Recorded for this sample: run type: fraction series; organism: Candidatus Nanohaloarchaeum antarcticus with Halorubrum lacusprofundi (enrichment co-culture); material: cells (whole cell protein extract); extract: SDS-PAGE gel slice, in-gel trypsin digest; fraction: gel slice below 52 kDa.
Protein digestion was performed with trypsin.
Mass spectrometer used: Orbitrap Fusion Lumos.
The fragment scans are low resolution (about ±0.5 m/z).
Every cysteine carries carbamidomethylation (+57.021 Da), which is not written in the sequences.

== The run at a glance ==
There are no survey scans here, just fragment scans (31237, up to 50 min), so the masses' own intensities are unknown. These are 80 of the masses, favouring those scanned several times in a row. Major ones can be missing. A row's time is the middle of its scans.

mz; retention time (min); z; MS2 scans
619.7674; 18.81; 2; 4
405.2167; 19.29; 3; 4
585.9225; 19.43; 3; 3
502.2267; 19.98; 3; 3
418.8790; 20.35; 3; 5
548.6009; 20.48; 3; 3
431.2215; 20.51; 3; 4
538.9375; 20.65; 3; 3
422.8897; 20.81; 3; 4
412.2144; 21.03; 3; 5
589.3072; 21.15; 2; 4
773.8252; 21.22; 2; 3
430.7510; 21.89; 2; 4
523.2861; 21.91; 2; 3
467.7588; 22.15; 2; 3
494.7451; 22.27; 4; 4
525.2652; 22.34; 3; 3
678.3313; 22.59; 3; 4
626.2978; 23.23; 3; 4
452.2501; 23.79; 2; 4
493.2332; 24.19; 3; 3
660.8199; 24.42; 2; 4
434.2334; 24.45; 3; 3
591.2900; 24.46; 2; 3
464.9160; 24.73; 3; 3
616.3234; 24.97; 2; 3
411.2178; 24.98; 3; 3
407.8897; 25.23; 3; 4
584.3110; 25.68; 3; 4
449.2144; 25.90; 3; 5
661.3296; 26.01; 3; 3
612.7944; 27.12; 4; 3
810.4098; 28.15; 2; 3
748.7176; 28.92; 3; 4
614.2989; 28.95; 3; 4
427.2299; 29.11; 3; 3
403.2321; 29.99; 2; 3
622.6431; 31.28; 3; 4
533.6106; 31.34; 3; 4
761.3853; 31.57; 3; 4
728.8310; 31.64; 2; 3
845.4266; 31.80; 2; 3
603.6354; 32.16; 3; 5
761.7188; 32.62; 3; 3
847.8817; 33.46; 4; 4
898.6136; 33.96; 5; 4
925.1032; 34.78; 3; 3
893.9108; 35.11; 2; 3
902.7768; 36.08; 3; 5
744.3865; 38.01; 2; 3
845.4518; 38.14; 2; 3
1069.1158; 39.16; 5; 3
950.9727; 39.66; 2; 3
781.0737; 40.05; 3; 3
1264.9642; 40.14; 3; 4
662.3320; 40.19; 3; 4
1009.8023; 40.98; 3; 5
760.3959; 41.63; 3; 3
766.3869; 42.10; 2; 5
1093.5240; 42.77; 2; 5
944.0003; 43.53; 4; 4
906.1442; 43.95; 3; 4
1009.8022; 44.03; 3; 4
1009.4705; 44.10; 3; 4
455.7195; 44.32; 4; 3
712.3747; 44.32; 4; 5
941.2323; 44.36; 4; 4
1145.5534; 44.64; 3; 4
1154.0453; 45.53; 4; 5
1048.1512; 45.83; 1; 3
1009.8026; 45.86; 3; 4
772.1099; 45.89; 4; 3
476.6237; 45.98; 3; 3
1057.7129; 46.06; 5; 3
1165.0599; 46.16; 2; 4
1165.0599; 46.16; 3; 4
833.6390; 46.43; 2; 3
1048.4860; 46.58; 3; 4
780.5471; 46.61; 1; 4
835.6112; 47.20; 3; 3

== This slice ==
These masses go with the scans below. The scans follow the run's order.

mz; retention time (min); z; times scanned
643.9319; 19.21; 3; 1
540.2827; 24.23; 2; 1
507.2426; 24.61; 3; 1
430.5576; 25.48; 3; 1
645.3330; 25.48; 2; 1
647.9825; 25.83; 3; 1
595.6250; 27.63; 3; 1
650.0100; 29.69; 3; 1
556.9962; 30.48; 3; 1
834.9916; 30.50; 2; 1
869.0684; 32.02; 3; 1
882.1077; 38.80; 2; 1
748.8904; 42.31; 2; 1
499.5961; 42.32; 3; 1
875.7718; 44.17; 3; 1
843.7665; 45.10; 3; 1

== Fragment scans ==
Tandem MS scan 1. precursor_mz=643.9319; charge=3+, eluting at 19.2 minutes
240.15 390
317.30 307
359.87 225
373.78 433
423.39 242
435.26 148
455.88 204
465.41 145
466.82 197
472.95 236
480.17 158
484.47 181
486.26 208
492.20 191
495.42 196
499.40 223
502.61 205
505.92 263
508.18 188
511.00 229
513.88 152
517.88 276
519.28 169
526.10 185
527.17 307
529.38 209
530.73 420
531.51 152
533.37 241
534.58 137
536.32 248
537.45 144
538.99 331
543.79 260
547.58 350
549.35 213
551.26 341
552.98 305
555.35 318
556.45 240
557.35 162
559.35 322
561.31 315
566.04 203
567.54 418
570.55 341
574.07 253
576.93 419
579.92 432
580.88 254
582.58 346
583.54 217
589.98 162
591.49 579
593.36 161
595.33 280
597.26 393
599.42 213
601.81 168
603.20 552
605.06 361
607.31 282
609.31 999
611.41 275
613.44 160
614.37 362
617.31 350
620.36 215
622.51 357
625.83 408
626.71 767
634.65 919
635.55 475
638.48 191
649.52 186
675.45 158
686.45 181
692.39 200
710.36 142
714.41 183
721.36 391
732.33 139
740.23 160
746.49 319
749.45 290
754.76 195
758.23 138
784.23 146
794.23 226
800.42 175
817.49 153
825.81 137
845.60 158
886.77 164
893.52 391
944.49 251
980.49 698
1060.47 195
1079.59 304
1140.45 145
Ions assigned: no ion series assigned
Shortlist: none found

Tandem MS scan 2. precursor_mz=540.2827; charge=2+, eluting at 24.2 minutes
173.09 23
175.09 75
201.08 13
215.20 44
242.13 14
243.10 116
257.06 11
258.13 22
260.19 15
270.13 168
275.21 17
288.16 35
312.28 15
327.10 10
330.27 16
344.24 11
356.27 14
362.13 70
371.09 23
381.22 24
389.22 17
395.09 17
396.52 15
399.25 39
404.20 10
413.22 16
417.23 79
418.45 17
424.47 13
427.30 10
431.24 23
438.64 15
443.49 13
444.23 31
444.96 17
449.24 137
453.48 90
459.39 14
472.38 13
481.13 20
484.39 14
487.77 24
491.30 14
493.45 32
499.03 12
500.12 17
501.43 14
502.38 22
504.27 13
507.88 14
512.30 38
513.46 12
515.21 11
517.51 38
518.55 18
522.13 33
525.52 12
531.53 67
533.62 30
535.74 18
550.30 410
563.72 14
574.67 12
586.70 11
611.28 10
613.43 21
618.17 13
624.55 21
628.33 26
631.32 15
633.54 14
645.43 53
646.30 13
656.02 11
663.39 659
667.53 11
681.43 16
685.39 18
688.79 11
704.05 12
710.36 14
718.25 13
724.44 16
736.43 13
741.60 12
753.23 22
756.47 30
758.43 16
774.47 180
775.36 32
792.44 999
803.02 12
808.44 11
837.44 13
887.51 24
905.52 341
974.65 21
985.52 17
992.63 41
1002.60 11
Ions assigned: {"y3": 362.13, "y4": 449.24, "y5": 550.30, "y6": 663.39, "y7": 792.44, "y8": 905.52, "y8^2+": 453.48, "y9": 992.63, "b2": 175.09, "b3": 288.16, "b4": 417.23, "y2-NH3": 258.13, "y4-H2O": 431.24, "y6-H2O": 645.43, "y7-H2O": 774.47, "y8-H2O": 887.51, "y9-H2O": 974.65, "b3-H2O": 270.13, "b4-H2O": 399.25, "b5-H2O": 512.30, "b6-H2O": 613.43, "a5": 502.38, "b5-H2O isotope": 513.46, "y6-H2O isotope": 646.30}
Shortlist: {"SSIELTSSQK": 0.99}

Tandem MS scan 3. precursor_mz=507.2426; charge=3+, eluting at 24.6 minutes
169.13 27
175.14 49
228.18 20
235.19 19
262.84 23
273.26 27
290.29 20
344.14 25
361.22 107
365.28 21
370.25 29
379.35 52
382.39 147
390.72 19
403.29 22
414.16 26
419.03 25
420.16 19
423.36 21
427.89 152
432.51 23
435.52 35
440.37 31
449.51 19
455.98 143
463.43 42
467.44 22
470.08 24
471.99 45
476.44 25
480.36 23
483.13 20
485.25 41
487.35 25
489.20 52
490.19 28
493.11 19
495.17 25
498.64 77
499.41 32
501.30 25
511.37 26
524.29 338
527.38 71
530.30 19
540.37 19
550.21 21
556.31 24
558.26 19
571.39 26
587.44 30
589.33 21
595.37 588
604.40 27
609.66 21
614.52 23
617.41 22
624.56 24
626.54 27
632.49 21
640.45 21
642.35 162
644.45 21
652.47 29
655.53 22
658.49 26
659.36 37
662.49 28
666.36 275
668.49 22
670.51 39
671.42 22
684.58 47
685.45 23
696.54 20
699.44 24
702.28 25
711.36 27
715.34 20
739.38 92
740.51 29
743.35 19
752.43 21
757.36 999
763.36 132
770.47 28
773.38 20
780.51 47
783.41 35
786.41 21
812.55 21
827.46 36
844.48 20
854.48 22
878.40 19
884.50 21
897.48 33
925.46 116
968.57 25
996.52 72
Ions assigned: {"y1": 175.14, "y3": 361.22, "y4": 524.29, "y5": 595.37, "y6": 666.36, "y7": 763.36, "y7^2+": 382.39, "y8": 878.40, "b2": 228.18, "b5": 527.38, "b6": 642.35, "b7": 757.36, "b8": 854.48, "b8^2+": 427.89, "b9": 925.46, "b10": 996.52, "b7-H2O": 739.38, "b7-H2O isotope": 740.51}
Shortlist: {"AREVADDPAAYADR": 0.99}

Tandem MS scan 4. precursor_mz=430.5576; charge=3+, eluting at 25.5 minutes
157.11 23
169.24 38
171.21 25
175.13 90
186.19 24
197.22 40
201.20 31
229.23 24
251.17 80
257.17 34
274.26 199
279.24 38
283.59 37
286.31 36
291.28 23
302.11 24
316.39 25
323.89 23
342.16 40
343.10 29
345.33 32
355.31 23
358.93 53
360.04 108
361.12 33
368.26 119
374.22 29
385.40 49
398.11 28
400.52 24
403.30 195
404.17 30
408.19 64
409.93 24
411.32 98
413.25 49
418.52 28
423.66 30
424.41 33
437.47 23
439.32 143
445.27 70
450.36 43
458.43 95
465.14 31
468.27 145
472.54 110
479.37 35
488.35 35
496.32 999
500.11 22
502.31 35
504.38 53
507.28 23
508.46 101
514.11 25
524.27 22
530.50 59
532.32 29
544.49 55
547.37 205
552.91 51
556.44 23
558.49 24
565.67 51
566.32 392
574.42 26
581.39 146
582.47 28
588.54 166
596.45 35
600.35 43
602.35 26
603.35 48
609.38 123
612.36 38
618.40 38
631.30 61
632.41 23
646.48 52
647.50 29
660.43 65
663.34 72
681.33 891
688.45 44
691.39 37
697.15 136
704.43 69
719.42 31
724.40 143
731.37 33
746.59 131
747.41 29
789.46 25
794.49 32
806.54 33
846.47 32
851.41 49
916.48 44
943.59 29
Ions assigned: {"y1": 175.13, "y2": 274.26, "y3": 403.30, "y4": 566.32, "y5": 681.33, "y6": 794.49, "y7": 851.41, "b4": 368.26, "b5": 439.32, "b6": 496.32, "b7": 609.38, "b8": 724.40, "y5-H2O": 663.34, "a2": 186.19, "a5": 411.32, "y3 isotope": 404.17}
Shortlist: {"RGPGAGIDYEVR": 0.99}

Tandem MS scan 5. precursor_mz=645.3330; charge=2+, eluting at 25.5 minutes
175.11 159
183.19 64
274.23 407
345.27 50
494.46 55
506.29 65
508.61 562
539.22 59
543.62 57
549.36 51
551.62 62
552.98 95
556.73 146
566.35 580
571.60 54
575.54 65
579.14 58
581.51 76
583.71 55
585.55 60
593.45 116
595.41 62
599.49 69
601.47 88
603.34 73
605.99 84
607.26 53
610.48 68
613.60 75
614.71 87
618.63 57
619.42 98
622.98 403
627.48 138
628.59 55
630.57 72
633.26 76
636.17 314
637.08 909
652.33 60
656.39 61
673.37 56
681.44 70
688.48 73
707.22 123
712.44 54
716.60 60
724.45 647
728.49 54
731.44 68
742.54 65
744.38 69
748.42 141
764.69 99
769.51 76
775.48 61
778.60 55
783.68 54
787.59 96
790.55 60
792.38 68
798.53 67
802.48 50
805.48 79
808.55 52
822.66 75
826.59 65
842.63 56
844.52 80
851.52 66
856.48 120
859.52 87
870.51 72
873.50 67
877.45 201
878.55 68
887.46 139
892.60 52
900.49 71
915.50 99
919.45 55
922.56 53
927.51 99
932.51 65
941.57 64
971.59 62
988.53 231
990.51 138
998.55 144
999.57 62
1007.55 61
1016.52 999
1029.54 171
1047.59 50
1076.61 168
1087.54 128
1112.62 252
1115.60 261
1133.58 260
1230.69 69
Same neutral mass as scan 4, at another charge and at about the same time. Shared peaks include that scan's b8, y1, y2, y4, y5 and y7.
Ions assigned: {"y1": 175.11, "y2": 274.23, "y4": 566.35, "y5": 681.44, "y7": 851.52, "y8": 922.56, "y10": 1076.61, "y11": 1133.58, "b8": 724.45, "b9": 887.46, "b10": 1016.52, "b11": 1115.60, "y4-NH3": 549.36, "b9-NH3": 870.51, "b10-H2O": 998.55, "a9": 859.52, "a10": 988.53, "p-H2O^2+": 636.17}
Shortlist: {"RGPGAGIDYEVR": 0.99}

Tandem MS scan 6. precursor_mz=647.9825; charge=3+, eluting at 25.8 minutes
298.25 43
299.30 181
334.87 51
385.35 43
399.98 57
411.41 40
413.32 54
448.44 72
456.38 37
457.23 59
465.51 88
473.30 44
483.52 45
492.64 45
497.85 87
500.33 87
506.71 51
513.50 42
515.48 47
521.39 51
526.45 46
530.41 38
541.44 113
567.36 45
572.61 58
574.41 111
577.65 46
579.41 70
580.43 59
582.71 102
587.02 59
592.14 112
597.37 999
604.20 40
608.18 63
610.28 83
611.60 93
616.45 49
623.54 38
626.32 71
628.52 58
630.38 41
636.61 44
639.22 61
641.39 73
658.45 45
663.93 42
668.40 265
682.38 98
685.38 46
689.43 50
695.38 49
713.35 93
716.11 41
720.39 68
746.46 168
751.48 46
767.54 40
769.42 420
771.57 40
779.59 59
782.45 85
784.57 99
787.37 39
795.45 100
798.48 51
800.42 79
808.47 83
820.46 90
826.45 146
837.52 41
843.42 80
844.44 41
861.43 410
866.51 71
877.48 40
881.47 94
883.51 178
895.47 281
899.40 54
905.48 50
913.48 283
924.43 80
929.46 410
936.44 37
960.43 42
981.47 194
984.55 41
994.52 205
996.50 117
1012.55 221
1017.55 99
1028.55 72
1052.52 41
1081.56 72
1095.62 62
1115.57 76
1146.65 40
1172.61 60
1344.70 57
Ions assigned: {"y3": 413.32, "y4": 500.33, "y5": 597.37, "y5^2+": 299.30, "y6": 668.40, "y7": 769.42, "y8": 929.46, "y8^2+": 465.51, "y9": 1028.55, "y10": 1115.57, "y12^2+": 658.45, "y14^2+": 784.57, "y16^3+": 610.28, "b5": 626.32, "b6": 713.35, "b7": 826.45, "b8": 913.48, "b9": 1012.55, "b10": 1172.61, "b12": 1344.70, "b6-H2O": 695.38, "b7-H2O": 808.47, "b8-H2O": 895.47, "b9-H2O": 994.52, "b9-H2O^2+": 497.85}
Shortlist: {"LPYHDSISVCTAPSHTR as its M+1 isotope": 0.99}

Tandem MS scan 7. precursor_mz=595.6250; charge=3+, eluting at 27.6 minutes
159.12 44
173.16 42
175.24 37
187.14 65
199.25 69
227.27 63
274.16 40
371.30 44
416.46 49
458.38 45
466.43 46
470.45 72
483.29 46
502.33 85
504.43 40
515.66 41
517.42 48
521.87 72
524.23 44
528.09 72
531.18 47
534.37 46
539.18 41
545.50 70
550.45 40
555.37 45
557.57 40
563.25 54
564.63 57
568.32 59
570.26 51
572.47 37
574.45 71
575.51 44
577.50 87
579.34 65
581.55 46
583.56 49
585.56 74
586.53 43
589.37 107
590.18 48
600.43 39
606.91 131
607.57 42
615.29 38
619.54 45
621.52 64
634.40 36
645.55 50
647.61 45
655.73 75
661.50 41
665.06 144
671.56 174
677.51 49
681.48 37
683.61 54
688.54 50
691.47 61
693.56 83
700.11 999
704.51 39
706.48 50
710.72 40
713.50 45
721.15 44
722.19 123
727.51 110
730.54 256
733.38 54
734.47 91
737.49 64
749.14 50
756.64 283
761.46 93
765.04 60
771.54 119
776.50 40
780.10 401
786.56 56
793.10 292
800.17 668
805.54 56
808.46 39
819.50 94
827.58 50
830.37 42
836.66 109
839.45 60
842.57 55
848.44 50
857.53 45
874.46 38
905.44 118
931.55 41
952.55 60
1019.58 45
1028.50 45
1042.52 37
Ions assigned: {"y1": 175.24, "y3": 371.30, "y10^2+": 606.91, "y11^2+": 671.56, "y12^2+": 700.11, "y14^2+": 800.17, "b2": 187.14, "b7": 733.38, "a2": 159.12, "y13^2+ or b14^2+": 756.64}
Shortlist: {"GESLGECLGREPEPVR": 0.85}

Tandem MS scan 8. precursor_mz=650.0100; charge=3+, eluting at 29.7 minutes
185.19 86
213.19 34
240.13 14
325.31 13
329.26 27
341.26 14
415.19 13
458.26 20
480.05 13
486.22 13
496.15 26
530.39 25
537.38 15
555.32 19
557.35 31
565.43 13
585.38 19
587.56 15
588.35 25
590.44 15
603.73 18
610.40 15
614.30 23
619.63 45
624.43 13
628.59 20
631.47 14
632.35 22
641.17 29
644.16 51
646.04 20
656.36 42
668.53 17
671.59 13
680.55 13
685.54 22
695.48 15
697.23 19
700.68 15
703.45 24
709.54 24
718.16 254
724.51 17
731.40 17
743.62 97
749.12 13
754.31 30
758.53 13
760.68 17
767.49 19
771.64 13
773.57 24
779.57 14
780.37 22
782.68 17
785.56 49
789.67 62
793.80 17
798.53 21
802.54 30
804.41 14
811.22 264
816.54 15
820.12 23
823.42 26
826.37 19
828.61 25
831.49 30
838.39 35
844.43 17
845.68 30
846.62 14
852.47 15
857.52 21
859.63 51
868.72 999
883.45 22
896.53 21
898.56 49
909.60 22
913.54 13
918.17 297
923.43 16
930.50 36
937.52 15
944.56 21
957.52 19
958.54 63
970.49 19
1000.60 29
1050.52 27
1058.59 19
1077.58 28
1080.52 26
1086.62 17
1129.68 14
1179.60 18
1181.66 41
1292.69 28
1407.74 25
Ions assigned: {"y3": 329.26, "y5": 557.35, "y6": 656.36, "y7": 785.56, "y8": 898.56, "y11": 1181.66, "y13^2+": 718.16, "y15^2+": 811.22, "y16^2+": 868.72, "y17^2+": 918.17, "b2": 213.19, "b10": 1050.52, "b12": 1292.69, "a2": 185.19}
Shortlist: {"IVDGEPRPADIEVVEGPR": 0.99}

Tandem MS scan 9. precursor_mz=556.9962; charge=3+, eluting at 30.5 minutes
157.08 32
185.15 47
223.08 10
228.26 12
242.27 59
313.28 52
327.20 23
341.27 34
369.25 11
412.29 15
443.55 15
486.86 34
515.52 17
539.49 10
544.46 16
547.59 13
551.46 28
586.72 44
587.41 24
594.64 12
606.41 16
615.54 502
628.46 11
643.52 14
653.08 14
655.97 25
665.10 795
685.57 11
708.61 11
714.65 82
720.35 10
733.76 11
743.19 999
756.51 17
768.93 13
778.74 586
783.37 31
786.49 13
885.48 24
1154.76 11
Ions assigned: {"y9^2+": 486.86, "y12^2+": 615.54, "y13^2+": 665.10, "y14^2+": 714.65, "y15^2+": 743.19, "y16^2+": 778.74, "b2": 185.15, "b3": 242.27, "b4": 341.27, "y13-H2O^2+": 655.97}
Shortlist: {"IAGVVGAETATIGVVRR": 0.99}

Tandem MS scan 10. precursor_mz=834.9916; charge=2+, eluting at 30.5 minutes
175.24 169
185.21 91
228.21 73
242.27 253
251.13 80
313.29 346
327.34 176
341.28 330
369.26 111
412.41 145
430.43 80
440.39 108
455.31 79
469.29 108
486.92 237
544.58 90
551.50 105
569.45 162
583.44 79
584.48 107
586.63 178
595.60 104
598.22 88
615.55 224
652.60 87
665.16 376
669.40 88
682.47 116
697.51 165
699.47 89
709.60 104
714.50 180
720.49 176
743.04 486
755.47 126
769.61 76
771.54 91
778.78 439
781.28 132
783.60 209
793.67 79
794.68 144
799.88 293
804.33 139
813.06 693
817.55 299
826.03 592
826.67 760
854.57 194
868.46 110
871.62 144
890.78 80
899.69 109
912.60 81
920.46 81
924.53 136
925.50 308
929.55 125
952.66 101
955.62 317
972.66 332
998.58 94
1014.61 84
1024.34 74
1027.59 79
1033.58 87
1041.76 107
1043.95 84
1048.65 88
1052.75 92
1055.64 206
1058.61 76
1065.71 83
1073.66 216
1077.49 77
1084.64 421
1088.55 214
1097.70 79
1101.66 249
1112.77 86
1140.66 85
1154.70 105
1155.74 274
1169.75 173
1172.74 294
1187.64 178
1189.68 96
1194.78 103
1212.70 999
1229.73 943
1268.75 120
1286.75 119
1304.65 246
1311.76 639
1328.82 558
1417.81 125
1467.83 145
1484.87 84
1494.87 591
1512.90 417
The same neutral mass as scan 9, at another charge and at about the same time. Shared peaks include that scan's b3, b4, y9^2+, y12^2+, y13^2+, y14^2+, y15^2+ and y16^2+.
Ions assigned: {"y1": 175.24, "y3": 430.43, "y6": 699.47, "y8": 871.62, "y9": 972.66, "y9^2+": 486.92, "y10": 1101.66, "y10^2+": 551.50, "y11": 1172.74, "y12": 1229.73, "y12^2+": 615.55, "y13": 1328.82, "y13^2+": 665.16, "y14^2+": 714.50, "y15": 1484.87, "y15^2+": 743.04, "y16^2+": 778.78, "b2": 185.21, "b3": 242.27, "b4": 341.28, "b5": 440.39, "b8": 697.51, "b13": 1140.66, "b16": 1494.87, "y5-NH3": 569.45, "y6-NH3": 682.47, "y8-NH3": 854.57, "y9-NH3": 955.62, "y10-NH3": 1084.64, "y11-H2O": 1154.70, "y11-NH3": 1155.74, "y12-NH3": 1212.70, "y13-NH3": 1311.76, "y15-NH3": 1467.83, "y16-H2O^2+": 769.61, "b11-H2O": 952.66, "b12-H2O": 1065.71, "a6": 469.29, "a8": 669.40, "a12": 1055.64, "y2-H2O or a4": 313.29, "a5 or y3-H2O": 412.41, "p-H2O^2+": 826.03}
Shortlist: {"IAGVVGAETATIGVVRR": 0.99}

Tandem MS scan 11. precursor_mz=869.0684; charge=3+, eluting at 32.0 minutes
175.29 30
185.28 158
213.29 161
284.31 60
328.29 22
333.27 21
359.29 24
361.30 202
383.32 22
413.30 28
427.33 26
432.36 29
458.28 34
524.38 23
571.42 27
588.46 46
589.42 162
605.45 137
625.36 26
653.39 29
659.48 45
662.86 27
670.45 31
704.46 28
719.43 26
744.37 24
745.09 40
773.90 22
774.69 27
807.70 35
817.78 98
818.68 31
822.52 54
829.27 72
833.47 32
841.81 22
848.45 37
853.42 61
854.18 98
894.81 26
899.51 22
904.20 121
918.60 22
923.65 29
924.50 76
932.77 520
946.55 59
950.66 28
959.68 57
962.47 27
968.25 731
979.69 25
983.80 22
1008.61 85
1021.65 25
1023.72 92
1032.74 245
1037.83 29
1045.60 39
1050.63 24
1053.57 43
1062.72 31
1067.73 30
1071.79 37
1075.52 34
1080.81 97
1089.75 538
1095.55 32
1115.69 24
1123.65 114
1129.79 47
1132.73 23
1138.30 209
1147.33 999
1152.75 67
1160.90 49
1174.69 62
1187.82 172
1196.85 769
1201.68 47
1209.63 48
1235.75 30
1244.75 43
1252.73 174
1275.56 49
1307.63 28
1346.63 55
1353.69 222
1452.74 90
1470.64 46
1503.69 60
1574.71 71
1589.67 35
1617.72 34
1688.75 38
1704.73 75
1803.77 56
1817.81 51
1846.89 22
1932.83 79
Ions assigned: {"y1": 175.29, "y3": 361.30, "y5": 589.42, "y6": 704.46, "y8": 924.50, "y9": 1053.57, "y10": 1209.63, "y10^2+": 605.45, "y11^2+": 662.86, "y12^2+": 744.37, "y13^2+": 817.78, "y14^2+": 853.42, "y15^2+": 904.20, "y16^2+": 932.77, "y17^2+": 968.25, "y18^2+": 1032.74, "y19^2+": 1089.75, "y20^2+": 1147.33, "y21^2+": 1196.85, "b2": 213.29, "b4": 427.33, "b6": 670.45, "b9": 899.51, "b18^2+": 1008.61, "y4-H2O": 458.28, "y5-H2O": 571.42, "y18-H2O^2+": 1023.72, "y19-H2O^2+": 1080.81, "y20-H2O^2+": 1138.30, "y21-H2O^2+": 1187.82, "b5-NH3": 524.38, "b6-NH3": 653.39, "a2": 185.28, "a3": 284.31, "a12 or y22^2+": 1252.73}
Shortlist: {"VLVDNEAGTAFYDREGYDLDGER as its M+1 isotope": 0.99}

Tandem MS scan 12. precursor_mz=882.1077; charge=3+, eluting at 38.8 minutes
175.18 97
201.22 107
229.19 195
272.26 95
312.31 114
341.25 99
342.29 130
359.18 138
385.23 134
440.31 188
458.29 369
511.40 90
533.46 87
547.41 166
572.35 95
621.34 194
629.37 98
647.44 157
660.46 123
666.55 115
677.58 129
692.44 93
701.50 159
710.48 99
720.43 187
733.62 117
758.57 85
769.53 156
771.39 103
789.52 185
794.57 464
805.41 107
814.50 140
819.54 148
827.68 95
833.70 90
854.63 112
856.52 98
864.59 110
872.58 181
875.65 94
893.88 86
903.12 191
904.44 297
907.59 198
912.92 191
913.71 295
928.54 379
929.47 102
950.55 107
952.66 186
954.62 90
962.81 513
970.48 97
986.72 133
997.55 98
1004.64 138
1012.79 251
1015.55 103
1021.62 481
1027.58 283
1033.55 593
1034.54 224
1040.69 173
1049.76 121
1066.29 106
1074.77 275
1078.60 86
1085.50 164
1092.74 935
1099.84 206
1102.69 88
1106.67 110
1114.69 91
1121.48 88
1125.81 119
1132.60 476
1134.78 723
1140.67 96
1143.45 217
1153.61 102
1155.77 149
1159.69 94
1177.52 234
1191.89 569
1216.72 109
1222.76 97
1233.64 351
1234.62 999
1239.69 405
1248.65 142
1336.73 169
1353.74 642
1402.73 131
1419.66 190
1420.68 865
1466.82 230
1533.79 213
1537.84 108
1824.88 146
Ions assigned: {"y1": 175.18, "y4": 533.46, "y5": 647.44, "y6": 794.57, "y7": 907.59, "y8": 1021.62, "y8^2+": 511.40, "y9": 1092.74, "y10": 1239.69, "y11": 1353.74, "y11^2+": 677.58, "y12": 1466.82, "y13": 1537.84, "y13^2+": 769.53, "y16": 1824.88, "y16^2+": 912.92, "y17^2+": 962.81, "y20^2+": 1143.45, "y21^3+": 805.41, "b3": 359.18, "b4": 458.29, "b5": 621.34, "b6": 720.43, "b7": 819.54, "b10": 1106.67, "b11": 1177.52, "b22^2+": 1234.62, "y5-H2O": 629.37, "y11-NH3": 1336.73, "b4-H2O": 440.31, "b14-H2O": 1533.79, "a6": 692.44, "a10": 1078.60}
Shortlist: {"DDKVYVVGDDALNFANIFNKETR as its M+1 isotope": 0.99}

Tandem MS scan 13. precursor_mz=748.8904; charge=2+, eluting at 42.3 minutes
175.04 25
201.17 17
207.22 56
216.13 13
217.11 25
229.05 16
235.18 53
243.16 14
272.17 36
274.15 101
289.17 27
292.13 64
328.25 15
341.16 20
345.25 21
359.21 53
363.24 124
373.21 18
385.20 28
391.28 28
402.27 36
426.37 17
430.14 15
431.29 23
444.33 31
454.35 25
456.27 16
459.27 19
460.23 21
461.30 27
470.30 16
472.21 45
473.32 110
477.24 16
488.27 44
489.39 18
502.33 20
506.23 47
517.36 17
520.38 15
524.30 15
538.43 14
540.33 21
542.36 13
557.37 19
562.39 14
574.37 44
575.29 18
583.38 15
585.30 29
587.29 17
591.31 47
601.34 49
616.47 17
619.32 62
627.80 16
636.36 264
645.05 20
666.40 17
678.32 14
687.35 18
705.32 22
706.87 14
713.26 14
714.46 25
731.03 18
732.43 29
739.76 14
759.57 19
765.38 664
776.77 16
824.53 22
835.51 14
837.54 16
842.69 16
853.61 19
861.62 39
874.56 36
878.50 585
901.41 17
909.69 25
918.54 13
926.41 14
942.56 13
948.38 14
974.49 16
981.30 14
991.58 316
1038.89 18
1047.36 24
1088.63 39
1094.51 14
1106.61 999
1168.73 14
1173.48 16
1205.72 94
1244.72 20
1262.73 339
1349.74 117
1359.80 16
Ions assigned: {"y1": 175.04, "y2": 289.17, "y3": 402.27, "y4": 473.32, "y5": 636.36, "y6": 765.38, "y7": 878.50, "y8": 991.58, "y9": 1106.61, "y10": 1205.72, "y11": 1262.73, "y12": 1349.74, "b2": 235.18, "b3": 292.13, "b4": 391.28, "b5": 506.23, "b7": 732.43, "y2-NH3": 272.17, "y3-NH3": 385.20, "y9-H2O": 1088.63, "b2-H2O": 217.11, "b3-H2O": 274.15, "b5-H2O": 488.27, "b6-H2O": 601.34, "b7-H2O": 714.46, "a2": 207.22, "a4": 363.24, "a6": 591.31, "b5-H2O isotope": 489.39}
Shortlist: {"FSGVDLIEYALNR": 0.99}

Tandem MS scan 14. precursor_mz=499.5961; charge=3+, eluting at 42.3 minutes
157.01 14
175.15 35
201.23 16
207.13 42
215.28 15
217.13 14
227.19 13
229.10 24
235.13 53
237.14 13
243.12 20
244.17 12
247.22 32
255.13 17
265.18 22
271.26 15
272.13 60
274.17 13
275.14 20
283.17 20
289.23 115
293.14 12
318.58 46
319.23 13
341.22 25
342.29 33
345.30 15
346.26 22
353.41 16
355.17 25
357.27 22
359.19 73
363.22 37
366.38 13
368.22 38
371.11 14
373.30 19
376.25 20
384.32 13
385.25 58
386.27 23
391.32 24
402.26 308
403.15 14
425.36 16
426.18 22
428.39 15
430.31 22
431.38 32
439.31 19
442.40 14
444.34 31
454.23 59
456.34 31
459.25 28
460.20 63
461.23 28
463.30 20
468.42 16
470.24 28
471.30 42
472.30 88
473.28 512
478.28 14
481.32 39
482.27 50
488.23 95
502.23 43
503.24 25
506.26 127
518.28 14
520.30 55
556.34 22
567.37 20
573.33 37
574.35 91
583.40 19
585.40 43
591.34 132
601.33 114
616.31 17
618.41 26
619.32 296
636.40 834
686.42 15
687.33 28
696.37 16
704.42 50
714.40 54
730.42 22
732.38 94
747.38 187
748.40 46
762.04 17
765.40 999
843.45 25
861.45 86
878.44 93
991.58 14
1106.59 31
Same neutral mass as scan 13, in a different charge state and at about the same time. The peaks in common include scan 13's y2, y3, y4, y5, y6, y7, y8 and y9.
Ions assigned: {"y1": 175.15, "y2": 289.23, "y3": 402.26, "y4": 473.28, "y5": 636.40, "y6": 765.40, "y7": 878.44, "y8": 991.58, "y9": 1106.59, "b2": 235.13, "b4": 391.32, "b5": 506.26, "b6": 619.32, "b7": 732.38, "b8": 861.45, "y2-NH3": 272.13, "y3-NH3": 385.25, "y6-H2O": 747.38, "b5-H2O": 488.23, "b6-H2O": 601.33, "b7-H2O": 714.40, "b8-H2O": 843.45, "a2": 207.13, "a4": 363.22, "a6": 591.34, "y3 isotope": 403.15}
Shortlist: {"FSGVDLIEYALNR": 0.99}

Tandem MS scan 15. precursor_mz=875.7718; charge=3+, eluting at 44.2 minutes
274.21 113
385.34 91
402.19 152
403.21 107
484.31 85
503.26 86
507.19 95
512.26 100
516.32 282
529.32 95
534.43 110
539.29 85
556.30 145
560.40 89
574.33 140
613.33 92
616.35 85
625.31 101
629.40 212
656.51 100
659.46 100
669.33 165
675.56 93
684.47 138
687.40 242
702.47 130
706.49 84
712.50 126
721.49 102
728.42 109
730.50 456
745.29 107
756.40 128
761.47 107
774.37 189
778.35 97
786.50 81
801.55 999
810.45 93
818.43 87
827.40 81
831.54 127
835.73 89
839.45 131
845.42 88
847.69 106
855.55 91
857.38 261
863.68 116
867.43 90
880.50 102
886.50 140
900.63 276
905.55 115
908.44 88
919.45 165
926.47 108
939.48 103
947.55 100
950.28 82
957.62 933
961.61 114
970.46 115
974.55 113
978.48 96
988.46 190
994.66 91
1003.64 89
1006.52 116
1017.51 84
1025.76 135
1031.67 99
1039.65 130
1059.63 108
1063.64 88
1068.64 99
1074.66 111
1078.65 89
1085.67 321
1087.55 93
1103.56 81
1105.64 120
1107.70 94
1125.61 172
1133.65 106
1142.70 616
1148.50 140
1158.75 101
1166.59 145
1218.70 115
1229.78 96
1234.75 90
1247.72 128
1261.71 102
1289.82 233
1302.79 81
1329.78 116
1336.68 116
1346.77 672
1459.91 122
Ions assigned: {"y2": 274.21, "y4": 516.32, "y5": 629.40, "y6": 730.50, "y7": 801.55, "y8": 900.63, "y9": 957.62, "y10": 1085.67, "y11": 1142.70, "y12": 1289.82, "y13": 1346.77, "y14": 1459.91, "y15^2+": 810.45, "y17^2+": 926.47, "b4": 402.19, "b5": 503.26, "b6": 574.33, "b7": 687.40, "b8": 774.37, "b10": 1006.52, "b11": 1166.59, "b13": 1336.68, "b17^2+": 863.68, "y6-H2O": 712.50, "y10-NH3": 1068.64, "b6-H2O": 556.30, "b8-H2O": 756.40, "b10-H2O": 988.46, "b11-H2O": 1148.50, "a10": 978.48}
Shortlist: {"TGQDTALSTMCIGFGQGVATILERV": 0.99}

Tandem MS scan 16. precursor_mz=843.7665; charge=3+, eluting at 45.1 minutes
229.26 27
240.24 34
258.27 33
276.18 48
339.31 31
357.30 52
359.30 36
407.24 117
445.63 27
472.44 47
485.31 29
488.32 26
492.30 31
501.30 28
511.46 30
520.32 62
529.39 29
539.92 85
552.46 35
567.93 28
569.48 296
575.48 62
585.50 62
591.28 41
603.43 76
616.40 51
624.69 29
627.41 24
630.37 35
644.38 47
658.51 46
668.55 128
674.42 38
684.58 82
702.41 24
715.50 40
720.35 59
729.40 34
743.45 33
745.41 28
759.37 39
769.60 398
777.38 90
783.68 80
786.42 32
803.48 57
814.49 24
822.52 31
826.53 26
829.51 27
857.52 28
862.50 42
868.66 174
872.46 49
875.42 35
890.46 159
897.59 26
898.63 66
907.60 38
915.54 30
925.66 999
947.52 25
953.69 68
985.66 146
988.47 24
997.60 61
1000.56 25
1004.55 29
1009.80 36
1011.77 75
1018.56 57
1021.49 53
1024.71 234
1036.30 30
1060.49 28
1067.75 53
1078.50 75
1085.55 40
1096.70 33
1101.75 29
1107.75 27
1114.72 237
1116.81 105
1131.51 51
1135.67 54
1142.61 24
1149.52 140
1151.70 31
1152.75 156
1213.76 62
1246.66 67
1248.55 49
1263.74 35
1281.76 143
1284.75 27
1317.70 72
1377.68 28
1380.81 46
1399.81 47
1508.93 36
Ions assigned: {"y4": 472.44, "y5": 569.48, "y6": 668.55, "y7": 769.60, "y8": 868.66, "y9": 925.66, "y10": 1024.71, "y11": 1152.75, "y12": 1281.76, "y13": 1380.81, "y15": 1508.93, "b2": 276.18, "b3": 407.24, "b4": 520.32, "b5": 591.28, "b6": 720.35, "b7": 777.38, "b8": 890.46, "b9": 1021.49, "b10": 1078.50, "b10^2+": 539.92, "b11": 1149.52, "b12": 1248.55, "b13": 1377.68, "y5-NH3": 552.46, "b7-H2O": 759.37, "b10-H2O": 1060.49, "b11-H2O": 1131.51}
Shortlist: {"CDMIAEGIMGAVEQVGVTVPVVVR": 0.99}

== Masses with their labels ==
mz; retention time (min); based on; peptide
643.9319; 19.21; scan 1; unknown
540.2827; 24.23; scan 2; SSIELTSSQK
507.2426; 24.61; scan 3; AREVADDPAAYADR
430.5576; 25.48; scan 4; RGPGAGIDYEVR
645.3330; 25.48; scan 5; RGPGAGIDYEVR
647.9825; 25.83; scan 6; LPYHDSISVCTAPSHTR as its M+1 isotope
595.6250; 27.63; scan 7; GESLGECLGREPEPVR
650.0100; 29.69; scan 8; IVDGEPRPADIEVVEGPR
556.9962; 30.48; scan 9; IAGVVGAETATIGVVRR
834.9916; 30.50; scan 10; IAGVVGAETATIGVVRR
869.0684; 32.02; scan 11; VLVDNEAGTAFYDREGYDLDGER as its M+1 isotope
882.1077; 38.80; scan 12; DDKVYVVGDDALNFANIFNKETR as its M+1 isotope
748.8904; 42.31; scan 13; FSGVDLIEYALNR
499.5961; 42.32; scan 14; FSGVDLIEYALNR
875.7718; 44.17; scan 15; TGQDTALSTMCIGFGQGVATILERV
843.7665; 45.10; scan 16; CDMIAEGIMGAVEQVGVTVPVVVR